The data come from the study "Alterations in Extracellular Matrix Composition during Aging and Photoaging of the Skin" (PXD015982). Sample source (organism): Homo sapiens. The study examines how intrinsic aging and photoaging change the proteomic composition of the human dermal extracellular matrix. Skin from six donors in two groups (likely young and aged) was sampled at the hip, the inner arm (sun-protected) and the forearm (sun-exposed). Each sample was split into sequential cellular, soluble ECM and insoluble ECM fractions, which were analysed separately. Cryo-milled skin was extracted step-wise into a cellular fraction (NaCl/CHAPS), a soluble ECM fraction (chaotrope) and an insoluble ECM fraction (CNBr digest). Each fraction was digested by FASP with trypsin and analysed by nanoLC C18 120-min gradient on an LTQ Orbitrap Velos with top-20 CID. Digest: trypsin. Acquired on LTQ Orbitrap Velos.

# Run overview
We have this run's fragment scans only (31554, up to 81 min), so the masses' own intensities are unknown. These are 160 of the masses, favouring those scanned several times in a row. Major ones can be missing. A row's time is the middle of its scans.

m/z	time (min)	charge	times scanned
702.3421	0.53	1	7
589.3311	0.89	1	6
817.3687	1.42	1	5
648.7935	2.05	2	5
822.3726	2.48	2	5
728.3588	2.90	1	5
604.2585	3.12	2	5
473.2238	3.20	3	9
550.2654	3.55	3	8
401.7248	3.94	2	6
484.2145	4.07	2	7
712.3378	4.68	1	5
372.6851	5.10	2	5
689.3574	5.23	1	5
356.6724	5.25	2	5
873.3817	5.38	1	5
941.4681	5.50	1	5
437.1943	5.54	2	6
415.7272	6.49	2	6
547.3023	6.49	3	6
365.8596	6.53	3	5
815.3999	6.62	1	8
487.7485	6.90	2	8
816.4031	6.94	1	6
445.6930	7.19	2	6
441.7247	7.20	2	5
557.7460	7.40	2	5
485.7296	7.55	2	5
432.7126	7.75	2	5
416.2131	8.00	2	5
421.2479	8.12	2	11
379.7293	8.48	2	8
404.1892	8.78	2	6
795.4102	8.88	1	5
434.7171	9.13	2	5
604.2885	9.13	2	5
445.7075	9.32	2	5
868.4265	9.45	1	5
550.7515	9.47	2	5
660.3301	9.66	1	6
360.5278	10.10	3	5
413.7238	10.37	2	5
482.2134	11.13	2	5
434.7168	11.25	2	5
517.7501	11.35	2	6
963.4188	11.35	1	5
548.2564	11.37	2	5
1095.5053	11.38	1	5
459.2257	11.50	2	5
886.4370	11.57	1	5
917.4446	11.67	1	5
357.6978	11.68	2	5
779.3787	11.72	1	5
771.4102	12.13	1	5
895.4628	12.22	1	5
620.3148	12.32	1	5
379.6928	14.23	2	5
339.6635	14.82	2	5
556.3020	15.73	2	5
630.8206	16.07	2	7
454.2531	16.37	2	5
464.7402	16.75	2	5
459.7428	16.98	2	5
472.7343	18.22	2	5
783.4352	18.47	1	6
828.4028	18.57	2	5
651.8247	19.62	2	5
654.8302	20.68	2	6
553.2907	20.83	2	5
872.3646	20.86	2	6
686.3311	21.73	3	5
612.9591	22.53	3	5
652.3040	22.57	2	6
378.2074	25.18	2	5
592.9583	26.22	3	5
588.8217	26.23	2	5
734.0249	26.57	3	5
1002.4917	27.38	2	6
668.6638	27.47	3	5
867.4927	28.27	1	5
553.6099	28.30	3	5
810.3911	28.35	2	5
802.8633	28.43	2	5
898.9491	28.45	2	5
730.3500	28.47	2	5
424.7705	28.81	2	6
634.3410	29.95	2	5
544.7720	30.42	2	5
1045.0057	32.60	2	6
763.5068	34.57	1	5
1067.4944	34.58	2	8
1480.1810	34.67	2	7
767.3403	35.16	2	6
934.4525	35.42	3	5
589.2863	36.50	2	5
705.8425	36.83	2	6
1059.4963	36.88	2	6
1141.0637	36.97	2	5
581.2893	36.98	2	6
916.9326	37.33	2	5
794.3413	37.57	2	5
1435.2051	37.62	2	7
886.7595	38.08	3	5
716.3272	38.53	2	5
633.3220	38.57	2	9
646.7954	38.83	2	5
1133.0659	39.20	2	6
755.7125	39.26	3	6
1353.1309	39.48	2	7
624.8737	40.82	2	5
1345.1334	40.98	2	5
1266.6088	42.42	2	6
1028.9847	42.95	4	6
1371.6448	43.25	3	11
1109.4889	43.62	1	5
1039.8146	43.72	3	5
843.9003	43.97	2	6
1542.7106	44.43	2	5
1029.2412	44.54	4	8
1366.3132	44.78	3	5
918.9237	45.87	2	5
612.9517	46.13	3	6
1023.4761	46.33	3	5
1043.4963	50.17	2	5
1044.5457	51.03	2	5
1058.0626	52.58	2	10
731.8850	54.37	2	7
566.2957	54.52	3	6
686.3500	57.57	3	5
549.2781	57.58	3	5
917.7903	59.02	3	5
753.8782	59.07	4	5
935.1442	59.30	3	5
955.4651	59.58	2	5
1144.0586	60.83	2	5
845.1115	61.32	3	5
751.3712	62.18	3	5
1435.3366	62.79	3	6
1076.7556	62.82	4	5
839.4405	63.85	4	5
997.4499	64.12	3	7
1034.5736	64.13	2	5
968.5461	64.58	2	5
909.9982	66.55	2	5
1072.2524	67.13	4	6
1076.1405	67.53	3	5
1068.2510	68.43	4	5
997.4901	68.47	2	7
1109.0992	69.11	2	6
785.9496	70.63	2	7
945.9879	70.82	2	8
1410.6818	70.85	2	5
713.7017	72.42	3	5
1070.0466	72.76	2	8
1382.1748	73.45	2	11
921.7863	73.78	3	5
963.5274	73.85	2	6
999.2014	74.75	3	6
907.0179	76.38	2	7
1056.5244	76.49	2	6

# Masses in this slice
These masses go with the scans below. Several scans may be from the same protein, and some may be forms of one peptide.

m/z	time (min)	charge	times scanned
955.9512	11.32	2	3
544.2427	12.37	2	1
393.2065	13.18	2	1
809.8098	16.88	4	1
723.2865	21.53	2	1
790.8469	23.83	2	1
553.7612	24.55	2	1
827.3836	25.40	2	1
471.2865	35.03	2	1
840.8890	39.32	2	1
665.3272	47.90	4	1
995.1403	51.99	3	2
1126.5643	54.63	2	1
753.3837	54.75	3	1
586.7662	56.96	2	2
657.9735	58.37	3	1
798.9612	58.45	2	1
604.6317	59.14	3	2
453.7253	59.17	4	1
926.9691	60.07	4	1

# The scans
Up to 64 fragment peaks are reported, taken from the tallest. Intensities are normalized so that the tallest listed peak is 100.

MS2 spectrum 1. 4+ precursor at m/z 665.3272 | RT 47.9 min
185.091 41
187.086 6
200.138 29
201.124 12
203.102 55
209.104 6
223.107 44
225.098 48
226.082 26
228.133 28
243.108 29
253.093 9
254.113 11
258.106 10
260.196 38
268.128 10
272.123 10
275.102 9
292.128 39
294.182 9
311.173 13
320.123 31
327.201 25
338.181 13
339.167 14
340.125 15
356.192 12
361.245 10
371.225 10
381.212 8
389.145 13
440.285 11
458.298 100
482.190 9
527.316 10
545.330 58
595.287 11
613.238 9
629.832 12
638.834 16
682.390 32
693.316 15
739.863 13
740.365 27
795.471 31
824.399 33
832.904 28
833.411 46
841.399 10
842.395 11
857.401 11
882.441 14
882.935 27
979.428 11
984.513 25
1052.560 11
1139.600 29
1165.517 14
Ions assigned: b2-H2O at 185.091 | b2 at 203.102 | internal HS at 225.098 | y6^3 at 228.133 | internal QN at 243.108 | internal DH at 253.093 | internal QE at 258.106 | y2 at 260.196 | b3-H2O at 272.123 | internal YQ at 292.128 | internal NLV at 327.201 | internal LHS at 338.181 | internal SDH at 340.125 | internal QNL at 356.192 | y3 at 361.245 | internal WSD at 389.145 | y4-H2O at 440.285 | y4 at 458.298 | y5-H2O at 527.316 | y5 at 545.330 | y11-H2O^2 at 629.832 | y11^2 at 638.834 | y6 at 682.390 | y13^2 at 739.863 | y7 at 795.471 | y14-NH3^2 at 824.399 | y14^2 at 832.904 | y14^2 iso1 at 833.411 | y15^2 at 882.441 | y15^2 iso1 at 882.935 | y9 at 1052.560 | y10 at 1139.600
Sequence: TTSSYQNLVWSDHSQELHSPTLK (99%)
Protein: Protein POF1B (POF1B, Q8WVV4)

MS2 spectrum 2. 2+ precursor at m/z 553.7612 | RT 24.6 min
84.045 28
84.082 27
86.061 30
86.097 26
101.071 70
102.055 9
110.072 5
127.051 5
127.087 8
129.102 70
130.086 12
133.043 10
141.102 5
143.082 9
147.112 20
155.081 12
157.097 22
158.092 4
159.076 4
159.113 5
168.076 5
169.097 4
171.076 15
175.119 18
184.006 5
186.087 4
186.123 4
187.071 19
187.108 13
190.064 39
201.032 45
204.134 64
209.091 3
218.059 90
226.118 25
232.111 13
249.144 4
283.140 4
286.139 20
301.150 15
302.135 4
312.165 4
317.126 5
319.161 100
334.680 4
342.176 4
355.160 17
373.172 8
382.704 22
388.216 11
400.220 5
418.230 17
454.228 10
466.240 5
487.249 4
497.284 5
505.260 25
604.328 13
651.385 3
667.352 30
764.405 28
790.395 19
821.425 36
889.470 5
Ions assigned: imm E-H2O at 84.045 | imm K-NH3 at 84.082 | imm E at 102.055 | y1-H2O at 129.102 | y1-NH3 at 130.086 | imm C(cam) at 133.043 | y1 at 147.112 | y2-H2O at 186.123 | y2-NH3 at 187.108 | a2 at 190.064 | y2 at 204.134 | b2 at 218.059 | internal VGE at 286.139 | y3-H2O at 301.150 | y3-NH3 at 302.135 | b3 at 317.126 | y3 at 319.161 | internal GEVS at 373.172 | y4-H2O at 400.220 | y4 at 418.230 | y5-H2O at 487.249 | y5 at 505.260 | y6 at 604.328 | y8 at 790.395 | y9 at 889.470
Sequence: GC(+57.02)VGEVSVN(+0.98)GK (99%)
Protein: Basement membrane-specific heparan sulfate proteoglycan core protein (HSPG2, P98160)

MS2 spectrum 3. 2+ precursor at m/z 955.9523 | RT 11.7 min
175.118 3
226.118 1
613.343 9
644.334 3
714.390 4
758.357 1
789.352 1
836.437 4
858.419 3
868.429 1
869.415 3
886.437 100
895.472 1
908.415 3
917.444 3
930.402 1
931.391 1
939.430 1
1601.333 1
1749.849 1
Ions assigned: no assignments
Sequence: unknown

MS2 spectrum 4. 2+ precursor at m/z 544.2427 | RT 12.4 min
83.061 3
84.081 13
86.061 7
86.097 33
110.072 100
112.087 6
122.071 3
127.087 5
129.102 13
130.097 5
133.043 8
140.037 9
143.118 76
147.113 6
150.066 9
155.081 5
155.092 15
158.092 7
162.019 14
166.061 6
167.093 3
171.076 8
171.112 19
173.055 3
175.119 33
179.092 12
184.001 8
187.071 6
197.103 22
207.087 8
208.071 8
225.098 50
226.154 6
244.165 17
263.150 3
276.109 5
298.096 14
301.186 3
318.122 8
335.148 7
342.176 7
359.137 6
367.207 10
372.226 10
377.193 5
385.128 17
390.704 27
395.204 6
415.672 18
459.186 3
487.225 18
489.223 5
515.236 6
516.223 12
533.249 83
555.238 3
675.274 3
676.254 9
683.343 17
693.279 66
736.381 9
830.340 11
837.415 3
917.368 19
Ions assigned: imm L/I at 86.097 | imm H at 110.072 | imm R-NH3 at 112.087 | imm C(cam) at 133.043 | a2 at 143.118 | y1-NH3 at 158.092 | b2 at 171.112 | y1 at 175.119 | internal SH-CO at 197.103 | internal SH-H2O at 207.087 | internal SH at 225.098 | internal HC(+57.02) at 298.096 | y2-NH3 at 318.122 | y2 at 335.148 | internal C(+57.02)PT at 359.137 | a4 at 367.207 | b4-H2O at 377.193 | internal SHC(+57.02) at 385.128 | b4 at 395.204 | y6^2 at 415.672 | y7^2 at 459.186 | y4-H2O at 515.236 | y4-NH3 at 516.223 | y4 at 533.249 | b5 at 555.238 | y5-H2O at 675.274 | y5-NH3 at 676.254 | y5 at 693.279 | y6 at 830.340 | y7 at 917.368
Sequence: GISHC(+57.02)PTC(+57.02)R (99%)
Protein: Basement membrane-specific heparan sulfate proteoglycan core protein (HSPG2, P98160)

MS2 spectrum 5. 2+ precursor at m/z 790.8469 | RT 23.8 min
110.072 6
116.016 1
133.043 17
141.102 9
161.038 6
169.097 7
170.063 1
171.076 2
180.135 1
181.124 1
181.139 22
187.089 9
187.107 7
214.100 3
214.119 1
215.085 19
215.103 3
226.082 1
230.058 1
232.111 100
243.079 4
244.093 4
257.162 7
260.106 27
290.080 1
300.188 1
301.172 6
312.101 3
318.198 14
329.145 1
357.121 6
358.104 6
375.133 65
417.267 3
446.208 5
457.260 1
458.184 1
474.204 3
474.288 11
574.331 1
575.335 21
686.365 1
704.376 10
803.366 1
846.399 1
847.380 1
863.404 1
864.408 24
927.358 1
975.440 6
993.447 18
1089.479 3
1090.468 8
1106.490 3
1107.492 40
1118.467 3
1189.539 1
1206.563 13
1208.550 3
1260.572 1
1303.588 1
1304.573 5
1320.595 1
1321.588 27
Ions assigned: imm H at 110.072 | a1 at 133.043 | y1 at 181.139 | internal VD-CO at 187.107 | internal VN at 214.119 | internal VD at 215.103 | internal NE-H2O at 226.082 | a2 at 232.111 | internal NE at 244.093 | b2 at 260.106 | internal EC(+57.02) at 290.080 | y2-H2O at 300.188 | y2-NH3 at 301.172 | y2 at 318.198 | internal DVN at 329.145 | b3-H2O at 357.121 | b3 at 375.133 | y3 at 417.267 | a4 at 446.208 | y4-NH3 at 457.260 | internal DVNE at 458.184 | b4 at 474.204 | y4 at 474.288 | y5 at 575.335 | y6-H2O at 686.365 | y6 at 704.376 | y7-H2O at 846.399 | y7-NH3 at 847.380 | y7 at 864.408 | y8-H2O at 975.440 | y8 at 993.447 | y9-H2O at 1089.479 | y9-NH3 at 1090.468 | y9 at 1107.492 | y10-NH3 at 1189.539 | y10 at 1206.563 | y11-H2O at 1303.588 | y11-NH3 at 1304.573 | y11 at 1321.588
Sequence: C(+57.02)VDVNEC(+57.02)ETGVHR(+6.02) (99%)
Protein: Fibulin-2 (FBLN2, P98095)

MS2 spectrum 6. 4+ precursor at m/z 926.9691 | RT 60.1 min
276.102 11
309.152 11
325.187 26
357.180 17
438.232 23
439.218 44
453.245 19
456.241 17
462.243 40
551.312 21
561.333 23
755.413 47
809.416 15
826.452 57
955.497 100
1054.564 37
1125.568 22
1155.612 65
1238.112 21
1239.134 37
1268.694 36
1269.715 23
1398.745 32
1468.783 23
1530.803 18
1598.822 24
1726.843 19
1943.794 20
Ions assigned: internal GAM(+15.99) at 276.102 | internal PQV at 325.187 | b3 at 357.180 | b4-H2O at 438.232 | b4-NH3 at 439.218 | internal PQVQ at 453.245 | b4 at 456.241 | b5-H2O at 551.312 | y5 at 561.333 | y7 at 755.413 | y8-NH3 at 809.416 | y8 at 826.452 | y9 at 955.497 | y10 at 1054.564 | y21^2 at 1125.568 | y11 at 1155.612 | y24^2 at 1238.112 | y12 at 1268.694 | y14 at 1468.783 | y16 at 1726.843
Sequence: QVEVIVDTGAM(+15.99)APGAPQVQAEEAELTVEAGHTATLR (90%)
Protein: Basement membrane-specific heparan sulfate proteoglycan core protein (HSPG2, P98160)

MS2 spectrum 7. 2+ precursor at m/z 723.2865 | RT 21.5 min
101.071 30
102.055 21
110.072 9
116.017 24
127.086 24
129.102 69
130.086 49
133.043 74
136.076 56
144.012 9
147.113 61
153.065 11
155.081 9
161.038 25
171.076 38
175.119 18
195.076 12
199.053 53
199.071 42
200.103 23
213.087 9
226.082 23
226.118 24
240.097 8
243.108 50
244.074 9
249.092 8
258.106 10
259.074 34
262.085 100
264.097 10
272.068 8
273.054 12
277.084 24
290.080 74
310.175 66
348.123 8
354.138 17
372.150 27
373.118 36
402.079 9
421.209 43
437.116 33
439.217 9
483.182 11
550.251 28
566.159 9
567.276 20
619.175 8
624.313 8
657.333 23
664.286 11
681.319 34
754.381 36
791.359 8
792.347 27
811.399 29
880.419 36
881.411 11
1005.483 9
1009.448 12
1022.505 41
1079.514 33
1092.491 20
Ions assigned: imm Q at 101.071 | imm E at 102.055 | y1-H2O at 129.102 | y1-NH3 at 130.086 | a1 at 133.043 | imm Y at 136.076 | y1 at 147.113 | internal AQ at 200.103 | internal QE-H2O at 240.097 | internal QN at 243.108 | internal EM(+15.99)-CO at 249.092 | internal QE at 258.106 | internal EM(+15.99)-H2O at 259.074 | a2 at 262.085 | b2-H2O at 272.068 | internal EM(+15.99) at 277.084 | b2 at 290.080 | y2 at 310.175 | internal M(+15.99)EA at 348.123 | internal NQE-H2O at 354.138 | internal NQE at 372.150 | b3-CH4SO at 373.118 | y3-H2O at 421.209 | b3 at 437.116 | y3 at 439.217 | y4-NH3 at 550.251 | b4 at 566.159 | y4 at 567.276 | y5-NH3 at 664.286 | y5 at 681.319 | y6-H2O at 791.359 | y6-NH3 at 792.347 | y7 at 880.419 | y8 at 1009.448 | y9-CH4SO at 1092.491
Sequence: C(+57.02)EM(+15.99)EAQNQEYK (99%)
Protein: Keratin, type I cytoskeletal 15 (KRT15, P19012) (or a close relative)

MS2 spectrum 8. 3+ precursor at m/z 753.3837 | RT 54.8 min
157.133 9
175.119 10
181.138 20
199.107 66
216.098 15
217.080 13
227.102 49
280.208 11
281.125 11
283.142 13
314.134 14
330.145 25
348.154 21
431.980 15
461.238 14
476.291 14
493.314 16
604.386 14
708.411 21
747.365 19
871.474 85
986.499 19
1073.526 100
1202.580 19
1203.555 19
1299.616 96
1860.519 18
Ions assigned: y1 at 181.138 | internal PE-CO at 199.107 | internal TN at 216.098 | internal ES at 217.080 | internal PE at 227.102 | y2 at 280.208 | internal PES at 314.134 | internal PSY-H2O at 330.145 | internal PSY at 348.154 | internal PSYL at 461.238 | y4-NH3 at 476.291 | y4 at 493.314 | y6 at 708.411 | b7 at 747.365 | y7 at 871.474 | y8 at 986.499 | y9 at 1073.526 | y10 at 1202.580 | y11 at 1299.616
Sequence: VSVNPSYLVPESDYTNNVVR(+6.02) (99%)
Protein: Protein-lysine 6-oxidase (LOX, P28300)

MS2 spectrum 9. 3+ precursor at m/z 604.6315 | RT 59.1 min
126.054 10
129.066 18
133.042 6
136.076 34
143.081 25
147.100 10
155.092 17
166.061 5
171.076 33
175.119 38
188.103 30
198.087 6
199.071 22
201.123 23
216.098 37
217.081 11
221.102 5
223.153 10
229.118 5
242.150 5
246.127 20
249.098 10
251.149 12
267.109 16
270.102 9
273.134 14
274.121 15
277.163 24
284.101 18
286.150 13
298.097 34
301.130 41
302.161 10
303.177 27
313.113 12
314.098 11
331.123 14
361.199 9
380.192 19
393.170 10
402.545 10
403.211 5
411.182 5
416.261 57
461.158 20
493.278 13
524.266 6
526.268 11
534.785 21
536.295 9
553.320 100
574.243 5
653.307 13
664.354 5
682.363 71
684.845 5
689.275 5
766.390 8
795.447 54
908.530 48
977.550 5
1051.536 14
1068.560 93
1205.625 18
Ions assigned: imm C(cam) at 133.042 | imm Y at 136.076 | y1 at 175.119 | a2 at 188.103 | b2-H2O at 198.087 | b2-NH3 at 199.071 | internal DL-CO at 201.123 | b2 at 216.098 | internal TD at 217.081 | internal HL-CO at 223.153 | internal DL at 229.118 | internal LQ at 242.150 | internal C(+57.02)L-CO at 246.127 | internal EH-H2O at 249.098 | internal HL at 251.149 | internal EH at 267.109 | internal HC(+57.02)-CO at 270.102 | internal YH-CO at 273.134 | internal C(+57.02)L at 274.121 | y4^2 at 277.163 | y2-NH3 at 286.150 | internal HC(+57.02) at 298.097 | internal YH at 301.130 | y2 at 303.177 | b3-H2O at 313.113 | b3-NH3 at 314.098 | b3 at 331.123 | internal LEH at 380.192 | internal HC(+57.02)L at 411.182 | y3 at 416.261 | internal YHC(+57.02) at 461.158 | internal LLEH at 493.278 | internal HC(+57.02)LL at 524.266 | y8-NH3^2 at 526.268 | y8^2 at 534.785 | y4-NH3 at 536.295 | y4 at 553.320 | internal LYHC(+57.02) at 574.243 | y5-H2O at 664.354 | y5 at 682.363 | y10^2 at 684.845 | y6 at 795.447 | y7 at 908.530 | y8-NH3 at 1051.536 | y8 at 1068.560 | y9 at 1205.625
Sequence: NTDLYHC(+57.02)LLEHLQR (99%)
Protein: Protein POF1B (POF1B, Q8WVV4)

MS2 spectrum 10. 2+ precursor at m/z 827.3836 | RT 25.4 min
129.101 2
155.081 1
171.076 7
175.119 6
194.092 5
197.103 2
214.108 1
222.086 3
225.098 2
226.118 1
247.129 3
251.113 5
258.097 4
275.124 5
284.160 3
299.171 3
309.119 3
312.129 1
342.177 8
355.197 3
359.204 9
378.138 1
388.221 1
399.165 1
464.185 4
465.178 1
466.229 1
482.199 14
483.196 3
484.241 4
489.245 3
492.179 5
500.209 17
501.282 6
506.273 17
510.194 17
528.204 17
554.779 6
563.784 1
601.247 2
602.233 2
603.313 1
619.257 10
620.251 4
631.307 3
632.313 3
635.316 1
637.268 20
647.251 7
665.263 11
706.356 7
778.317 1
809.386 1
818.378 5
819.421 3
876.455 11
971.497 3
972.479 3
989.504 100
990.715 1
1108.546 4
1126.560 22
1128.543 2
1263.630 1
Ions assigned: internal P(+15.99)G at 171.076 | y1 at 175.119 | internal SH-CO at 197.103 | internal SH at 225.098 | internal HH-CO at 247.129 | internal HP(+15.99) at 251.113 | internal HH at 275.124 | internal P(+15.99)GI at 284.160 | internal SSH at 312.129 | y3-NH3 at 342.177 | internal P(+15.99)GIA at 355.197 | y3 at 359.204 | internal P(+15.99)GIAE at 484.241 | y4-NH3 at 489.245 | a5 at 500.209 | y4 at 506.273 | b5-H2O at 510.194 | b5 at 528.204 | y10-H2O^2 at 554.779 | y10^2 at 563.784 | internal P(+15.99)GIAEF at 631.307 | y11^2 at 632.313 | y5 at 635.316 | a6 at 637.268 | b6-H2O at 647.251 | b6 at 665.263 | y6 at 706.356 | b7 at 778.317 | p-H2O^2 at 818.378 | y8 at 876.455 | y9-H2O at 971.497 | y9-NH3 at 972.479 | y9 at 989.504 | y10-H2O at 1108.546 | y10 at 1126.560 | y11 at 1263.630
Sequence: ESSSHHP(+15.99)GIAEFPSR (90%)
Protein: Fibrinogen alpha chain (FGA, P02671)

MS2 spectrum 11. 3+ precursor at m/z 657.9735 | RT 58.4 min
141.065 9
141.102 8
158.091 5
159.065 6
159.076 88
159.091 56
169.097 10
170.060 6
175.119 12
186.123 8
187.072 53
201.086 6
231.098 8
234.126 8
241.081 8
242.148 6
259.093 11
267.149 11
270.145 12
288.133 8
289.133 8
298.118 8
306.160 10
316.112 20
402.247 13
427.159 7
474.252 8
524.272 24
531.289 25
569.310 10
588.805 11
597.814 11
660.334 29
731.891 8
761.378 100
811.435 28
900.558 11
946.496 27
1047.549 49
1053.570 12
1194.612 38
Ions assigned: y1-NH3 at 158.091 | a2 at 159.076 | imm W at 159.091 | y1 at 175.119 | b2 at 187.072 | internal AE at 201.086 | internal TE at 231.098 | internal EE-H2O at 241.081 | internal EE at 259.093 | b3 at 316.112 | y3 at 402.247 | y8^2 at 524.272 | y4 at 531.289 | y9-H2O^2 at 588.805 | y9^2 at 597.814 | y5 at 660.334 | y6 at 761.378 | y7 at 946.496 | y8 at 1047.549 | y9 at 1194.612
Sequence: DAEEWFFTK(+57.02)TEELNR (90%)
Protein: Keratin, type I cytoskeletal 14 (KRT14, P02533) (or a close relative)

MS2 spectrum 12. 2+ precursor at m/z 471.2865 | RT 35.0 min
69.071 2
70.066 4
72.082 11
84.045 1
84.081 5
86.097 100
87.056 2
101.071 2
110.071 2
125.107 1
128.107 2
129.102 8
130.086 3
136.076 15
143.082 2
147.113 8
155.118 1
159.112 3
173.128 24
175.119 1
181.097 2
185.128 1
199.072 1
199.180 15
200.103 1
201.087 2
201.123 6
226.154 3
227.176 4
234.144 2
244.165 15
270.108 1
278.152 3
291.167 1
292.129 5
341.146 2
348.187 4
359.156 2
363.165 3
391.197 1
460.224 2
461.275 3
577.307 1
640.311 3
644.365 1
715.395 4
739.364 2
Ions assigned: imm P at 70.066 | imm E-H2O at 84.045 | imm K-NH3 at 84.081 | imm L/I at 86.097 | y1-H2O at 129.102 | y1-NH3 at 130.086 | internal AA at 143.082 | y1 at 147.113 | internal LS-CO at 173.128 | internal LA at 185.128 | a2 at 199.180 | internal AE at 201.087 | internal LS at 201.123 | b2 at 227.176 | y2 at 234.144 | y6 at 644.365 | y7 at 715.395
Sequence: LLAAEPLSK (95%)
Protein: Procollagen galactosyltransferase 1 (COLGALT1, Q8NBJ5)

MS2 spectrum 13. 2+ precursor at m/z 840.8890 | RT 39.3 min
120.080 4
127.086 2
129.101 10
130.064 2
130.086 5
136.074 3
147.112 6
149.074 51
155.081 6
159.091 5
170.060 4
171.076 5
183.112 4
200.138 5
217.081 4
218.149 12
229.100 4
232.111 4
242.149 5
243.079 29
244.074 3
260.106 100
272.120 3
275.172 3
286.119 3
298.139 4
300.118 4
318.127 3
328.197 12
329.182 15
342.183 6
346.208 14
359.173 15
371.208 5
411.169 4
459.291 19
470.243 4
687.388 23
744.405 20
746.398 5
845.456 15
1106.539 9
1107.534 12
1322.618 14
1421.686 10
Ions assigned: internal GP-CO at 127.086 | y1-H2O at 129.101 | y1-NH3 at 130.086 | y1 at 147.112 | internal GP at 155.081 | y2-H2O at 200.138 | internal SE at 217.081 | y2 at 218.149 | internal PM at 229.100 | a2 at 232.111 | internal LQ at 242.149 | b2-NH3 at 243.079 | b2 at 260.106 | internal GPM at 286.119 | internal SET-H2O at 300.118 | internal SET at 318.127 | y3-H2O at 328.197 | y3-NH3 at 329.182 | internal PML at 342.183 | y3 at 346.208 | b3 at 359.173 | y4 at 459.291 | internal PMLQ at 470.243 | y6 at 687.388 | y7 at 744.405 | y8 at 845.456 | y10 at 1106.539 | y10 iso1 at 1107.534 | y12 at 1322.618 | y13 at 1421.686
Sequence: MQVSETC(+57.02)TGPMLQAK (99%)
Protein: Protein POF1B (POF1B, Q8WVV4)

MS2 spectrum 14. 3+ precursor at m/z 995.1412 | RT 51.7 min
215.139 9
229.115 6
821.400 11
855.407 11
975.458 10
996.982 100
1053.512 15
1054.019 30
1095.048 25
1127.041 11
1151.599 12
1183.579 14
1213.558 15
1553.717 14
Ions assigned: a2 at 215.139 | y7 at 821.400 | y15^2 at 855.407 | y18^2 at 996.982 | y19^2 at 1053.512 | y19^2 iso1 at 1054.019 | y20-CH4SO^2 at 1095.048 | y20^2 at 1127.041 | y21^2 at 1183.579 | y11 at 1213.558 | y14 at 1553.717
Sequence: LENNM(+15.99)LM(+15.99)LPSVRPQDAGTYVC(+57.02)TATNR (90%)
Protein: Basement membrane-specific heparan sulfate proteoglycan core protein (HSPG2, P98160)

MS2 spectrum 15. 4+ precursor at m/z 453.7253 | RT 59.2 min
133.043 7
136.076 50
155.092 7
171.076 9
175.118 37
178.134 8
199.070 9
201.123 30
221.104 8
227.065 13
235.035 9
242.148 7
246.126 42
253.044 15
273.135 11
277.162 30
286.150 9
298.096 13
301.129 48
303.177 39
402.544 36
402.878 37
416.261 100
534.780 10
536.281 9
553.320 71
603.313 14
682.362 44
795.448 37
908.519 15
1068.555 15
Same neutral mass as scan 9, at another charge and at about the same time. The peaks in common include that scan's y3, y4, y4^2, y5, y6, y7, y8 and y8^2.
Ions assigned: imm C(cam) at 133.043 | imm Y at 136.076 | y1 at 175.118 | b2-NH3 at 199.070 | internal LQ at 242.148 | internal YH-CO at 273.135 | y4^2 at 277.162 | y2-NH3 at 286.150 | internal HC(+57.02) at 298.096 | internal YH at 301.129 | y2 at 303.177 | y9^3 at 402.544 | y9^3 iso1 at 402.878 | y3 at 416.261 | y8^2 at 534.780 | y4 at 553.320 | y9^2 at 603.313 | y5 at 682.362 | y6 at 795.448 | y7 at 908.519 | y8 at 1068.555
Sequence: NTDLYHC(+57.02)LLEHLQR (99%)
Protein: Protein POF1B (POF1B, Q8WVV4)

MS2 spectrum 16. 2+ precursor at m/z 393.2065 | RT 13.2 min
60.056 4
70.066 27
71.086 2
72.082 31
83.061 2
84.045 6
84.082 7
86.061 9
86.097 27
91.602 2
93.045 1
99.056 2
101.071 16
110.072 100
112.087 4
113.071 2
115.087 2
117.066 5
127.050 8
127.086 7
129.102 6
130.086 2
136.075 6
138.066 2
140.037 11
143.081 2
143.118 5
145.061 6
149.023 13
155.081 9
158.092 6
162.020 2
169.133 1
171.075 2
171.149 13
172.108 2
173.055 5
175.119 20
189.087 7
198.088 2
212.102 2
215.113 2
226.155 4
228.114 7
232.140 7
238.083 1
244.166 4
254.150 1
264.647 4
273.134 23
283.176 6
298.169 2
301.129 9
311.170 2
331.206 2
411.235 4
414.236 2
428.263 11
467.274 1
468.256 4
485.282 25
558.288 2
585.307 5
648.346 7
Ions assigned: imm P at 70.066 | imm V at 72.082 | imm H at 110.072 | imm R-NH3 at 112.087 | internal GP-CO at 127.086 | imm Y at 136.075 | internal GP at 155.081 | y1-NH3 at 158.092 | y1 at 175.119 | internal GPG at 212.102 | internal PGV at 254.150 | a2 at 273.134 | b2 at 301.129 | internal GPGV at 311.170 | y3 at 331.206 | y4-NH3 at 411.235 | y4 at 428.263 | y5-NH3 at 468.256 | y5 at 485.282 | y6 at 648.346
Sequence: HYGPGVR (98%)
Protein: F-box only protein 50 (NCCRP1, Q6ZVX7)

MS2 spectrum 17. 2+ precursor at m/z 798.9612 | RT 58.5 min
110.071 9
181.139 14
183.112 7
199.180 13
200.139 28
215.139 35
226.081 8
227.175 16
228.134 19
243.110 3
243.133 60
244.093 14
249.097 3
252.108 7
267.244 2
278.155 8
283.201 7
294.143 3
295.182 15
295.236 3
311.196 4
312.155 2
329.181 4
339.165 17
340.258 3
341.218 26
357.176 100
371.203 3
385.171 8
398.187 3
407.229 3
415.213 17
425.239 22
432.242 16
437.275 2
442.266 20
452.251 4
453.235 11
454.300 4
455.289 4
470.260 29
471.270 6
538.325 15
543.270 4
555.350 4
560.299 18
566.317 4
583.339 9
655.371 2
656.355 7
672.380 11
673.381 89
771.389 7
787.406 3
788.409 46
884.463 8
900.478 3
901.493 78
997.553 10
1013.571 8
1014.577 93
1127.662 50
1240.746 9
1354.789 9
Ions assigned: imm H at 110.071 | y1 at 181.139 | internal LL-CO at 199.180 | internal NL-CO at 200.139 | a2 at 215.139 | internal EN-H2O at 226.081 | internal LL at 227.175 | internal NL at 228.134 | b2 at 243.133 | internal EN at 244.093 | internal HN at 252.108 | y2-NH3 at 278.155 | y2 at 295.182 | a3 at 329.181 | b3-H2O at 339.165 | internal LLL at 340.258 | internal NLL at 341.218 | b3 at 357.176 | y3-NH3 at 415.213 | y3 at 432.242 | a4 at 442.266 | b4-H2O at 452.251 | b4-NH3 at 453.235 | internal NLLL at 454.300 | internal LLLD at 455.289 | b4 at 470.260 | y4-NH3 at 543.270 | a5 at 555.350 | y4 at 560.299 | b5-NH3 at 566.317 | b5 at 583.339 | y5-NH3 at 656.355 | y5 at 673.381 | y6-NH3 at 771.389 | y6 at 788.409 | y7-NH3 at 884.463 | y7 at 901.493 | y8-NH3 at 997.553 | y8 at 1014.577 | y9 at 1127.662 | y10 at 1240.746 | y11 at 1354.789
Sequence: LENLLLLDLQHNR(+6.02) (99%)
Protein: Prolargin (PRELP, P51888)

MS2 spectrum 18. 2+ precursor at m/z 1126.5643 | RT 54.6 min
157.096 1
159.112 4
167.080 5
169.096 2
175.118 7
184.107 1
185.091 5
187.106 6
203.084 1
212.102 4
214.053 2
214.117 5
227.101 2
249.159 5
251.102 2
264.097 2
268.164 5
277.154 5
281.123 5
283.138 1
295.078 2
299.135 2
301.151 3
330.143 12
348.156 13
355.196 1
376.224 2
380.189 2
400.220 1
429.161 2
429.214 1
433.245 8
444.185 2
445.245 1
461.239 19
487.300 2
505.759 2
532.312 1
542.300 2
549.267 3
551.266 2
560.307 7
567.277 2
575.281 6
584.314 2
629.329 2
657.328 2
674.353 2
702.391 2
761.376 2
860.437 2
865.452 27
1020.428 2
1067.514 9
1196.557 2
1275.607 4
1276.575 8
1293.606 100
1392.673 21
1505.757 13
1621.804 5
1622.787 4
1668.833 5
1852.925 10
Against scan 8, the neutral mass is about 6.02 Da lighter. Moved by the same mass: scan 8's y1 to 175.118, y4 to 487.300, y6 to 702.391, y7 to 865.452, y9 to 1067.514.
Ions assigned: internal PS-CO at 157.096 | a2 at 159.112 | internal PS-H2O at 167.080 | b2-H2O at 169.096 | y1 at 175.118 | internal NP-CO at 184.107 | internal PS at 185.091 | b2 at 187.106 | internal NP at 212.102 | internal VN at 214.117 | internal PE at 227.101 | internal YL-CO at 249.159 | internal SY at 251.102 | b3-H2O at 268.164 | internal YL at 277.154 | internal NPS-H2O at 281.123 | internal SVN-H2O at 283.138 | internal NPS at 299.135 | internal SVN at 301.151 | internal TNN at 330.143 | internal PSY at 348.156 | internal YLV at 376.224 | b4 at 400.220 | internal PESD at 429.161 | internal PSYL at 461.239 | y4 at 487.300 | internal PSYLV at 560.307 | b6-NH3 at 567.277 | b6 at 584.314 | y6 at 702.391 | b8 at 860.437 | y7 at 865.452 | y9 at 1067.514 | y10 at 1196.557 | y11-H2O at 1275.607 | y11-NH3 at 1276.575 | y11 at 1293.606 | y12 at 1392.673 | y13 at 1505.757 | y14 at 1668.833 | y16 at 1852.925
Sequence: VSVNPSYLVPESDYTNNVVR (99%)
Protein: Protein-lysine 6-oxidase (LOX, P28300)

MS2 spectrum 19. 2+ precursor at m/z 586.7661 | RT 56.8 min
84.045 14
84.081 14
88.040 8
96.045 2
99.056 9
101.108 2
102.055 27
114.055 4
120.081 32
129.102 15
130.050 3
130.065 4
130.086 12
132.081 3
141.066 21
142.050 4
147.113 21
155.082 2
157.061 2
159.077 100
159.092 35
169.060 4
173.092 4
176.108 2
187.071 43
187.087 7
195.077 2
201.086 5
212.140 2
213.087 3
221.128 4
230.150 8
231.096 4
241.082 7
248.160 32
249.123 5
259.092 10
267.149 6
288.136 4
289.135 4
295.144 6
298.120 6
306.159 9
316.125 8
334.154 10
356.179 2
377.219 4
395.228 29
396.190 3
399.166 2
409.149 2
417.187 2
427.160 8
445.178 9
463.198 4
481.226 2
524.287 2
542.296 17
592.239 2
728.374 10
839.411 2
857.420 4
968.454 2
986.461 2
Against scan 11, this peptide measures about 799.38 Da lighter. Recurring here: that scan's b2. Moved by the same mass: that scan's y7 to 147.113 (y1 here), y8 to 248.160 (y2 here), y9 to 395.228 (y3 here).
Ions assigned: imm E-H2O at 84.045 | imm K-NH3 at 84.081 | a1 at 88.040 | imm K at 101.108 | imm E at 102.055 | imm F at 120.081 | y1-H2O at 129.102 | y1-NH3 at 130.086 | y1 at 147.113 | a2 at 159.077 | imm W at 159.092 | b2-H2O at 169.060 | internal AE-CO at 173.092 | b2 at 187.071 | internal AE at 201.086 | internal FT-CO at 221.128 | y2-H2O at 230.150 | internal EE-CO at 231.096 | internal EE-H2O at 241.082 | y2 at 248.160 | internal FT at 249.123 | internal EE at 259.092 | internal FF-CO at 267.149 | internal FF at 295.144 | internal WF-CO at 306.159 | internal WF at 334.154 | y5-NH3^2 at 356.179 | y3-H2O at 377.219 | y3 at 395.228 | internal FFT at 396.190 | internal EWF at 463.198 | internal WFF at 481.226 | y4-H2O at 524.287 | y4 at 542.296 | internal EEWF at 592.239 | y5 at 728.374 | y6-H2O at 839.411 | y6 at 857.420 | y7-H2O at 968.454 | y7 at 986.461
Sequence: DAEEWFFTK (99%)
Protein: Keratin, type I cytoskeletal 14 (KRT14, P02533) (or a close relative)

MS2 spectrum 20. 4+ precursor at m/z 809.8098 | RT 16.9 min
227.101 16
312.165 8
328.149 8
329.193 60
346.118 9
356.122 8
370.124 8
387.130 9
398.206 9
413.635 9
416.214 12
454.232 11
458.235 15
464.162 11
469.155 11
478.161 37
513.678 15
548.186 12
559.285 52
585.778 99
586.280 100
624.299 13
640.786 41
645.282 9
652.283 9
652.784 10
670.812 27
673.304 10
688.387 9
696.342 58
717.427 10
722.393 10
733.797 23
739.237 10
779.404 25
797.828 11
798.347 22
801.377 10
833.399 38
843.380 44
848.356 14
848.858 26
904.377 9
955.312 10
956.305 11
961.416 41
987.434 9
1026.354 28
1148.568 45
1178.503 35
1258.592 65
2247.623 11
Ions assigned: internal EP at 227.101 | y3-NH3 at 312.165 | internal PET at 328.149 | y3 at 329.193 | internal C(+57.02)QG at 346.118 | b6^2 at 370.124 | internal C(+57.02)EP at 387.130 | b7^2 at 413.635 | y4 at 458.235 | b8-H2O^2 at 469.155 | b8^2 at 478.161 | b9^2 at 513.678 | b14^3 at 548.186 | y5 at 559.285 | y11-NH3^2 at 645.282 | y6 at 696.342 | y12^2 at 733.797 | b6 at 739.237 | y14^2 at 797.828 | y7 at 833.399 | y15^2 at 848.356 | y15^2 iso1 at 848.858 | y16-NH3^2 at 904.377 | b8 at 955.312 | y17^2 at 961.416 | b9 at 1026.354 | y10 at 1178.503
Sequence: C(+57.02)SC(+57.02)HGHSEAC(+57.02)EPETGAC(+57.02)QGC(+57.02)QHHTEGPR (99%)
Protein: Basement membrane-specific heparan sulfate proteoglycan core protein (HSPG2, P98160)

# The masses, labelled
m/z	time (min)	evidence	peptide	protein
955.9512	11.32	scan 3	no label	-
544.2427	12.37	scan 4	GISHC(+57.02)PTC(+57.02)R	HSPG2
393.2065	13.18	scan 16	HYGPGVR	NCCRP1
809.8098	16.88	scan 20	C(+57.02)SC(+57.02)HGHSEAC(+57.02)EPETGAC(+57.02)QGC(+57.02)QHHTEGPR	HSPG2
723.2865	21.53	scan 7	C(+57.02)EM(+15.99)EAQNQEYK	KRT15 (or a close relative)
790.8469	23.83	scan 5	C(+57.02)VDVNEC(+57.02)ETGVHR(+6.02)	FBLN2
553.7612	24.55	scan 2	GC(+57.02)VGEVSVN(+0.98)GK	HSPG2
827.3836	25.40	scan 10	ESSSHHP(+15.99)GIAEFPSR	FGA
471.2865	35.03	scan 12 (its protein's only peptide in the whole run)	LLAAEPLSK	COLGALT1 (rests on one peptide)
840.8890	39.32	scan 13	MQVSETC(+57.02)TGPMLQAK	POF1B
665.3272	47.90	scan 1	TTSSYQNLVWSDHSQELHSPTLK	POF1B
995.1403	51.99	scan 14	LENNM(+15.99)LM(+15.99)LPSVRPQDAGTYVC(+57.02)TATNR	HSPG2
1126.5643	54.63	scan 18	VSVNPSYLVPESDYTNNVVR	LOX
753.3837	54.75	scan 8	VSVNPSYLVPESDYTNNVVR(+6.02)	LOX
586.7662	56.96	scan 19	DAEEWFFTK	KRT14 (or a close relative)
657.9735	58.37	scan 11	DAEEWFFTK(+57.02)TEELNR	KRT14 (or a close relative)
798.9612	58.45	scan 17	LENLLLLDLQHNR(+6.02)	PRELP
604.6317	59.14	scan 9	NTDLYHC(+57.02)LLEHLQR	POF1B
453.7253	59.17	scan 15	NTDLYHC(+57.02)LLEHLQR	POF1B
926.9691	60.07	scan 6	QVEVIVDTGAM(+15.99)APGAPQVQAEEAELTVEAGHTATLR	HSPG2

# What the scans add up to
- Scans 1, 9, 13 and 15: 3 peptides of Protein POF1B (POF1B, Q8WVV4). These scans cover residues 80-102, 268-281 and 438-452 of its 589 residues.
- Scans 2, 4, 6, 14 and 20: 5 peptides of Basement membrane-specific heparan sulfate proteoglycan core protein (HSPG2, P98160). These scans cover residues 1159-1186, 3197-3232, 3621-3646, 3841-3849 and 4075-4085 of its 4391 residues.
- Scans 11 and 19: 2 peptides of Keratin, type I cytoskeletal 14 (KRT14, P02533). These scans cover residues 301-315 of its 472 residues.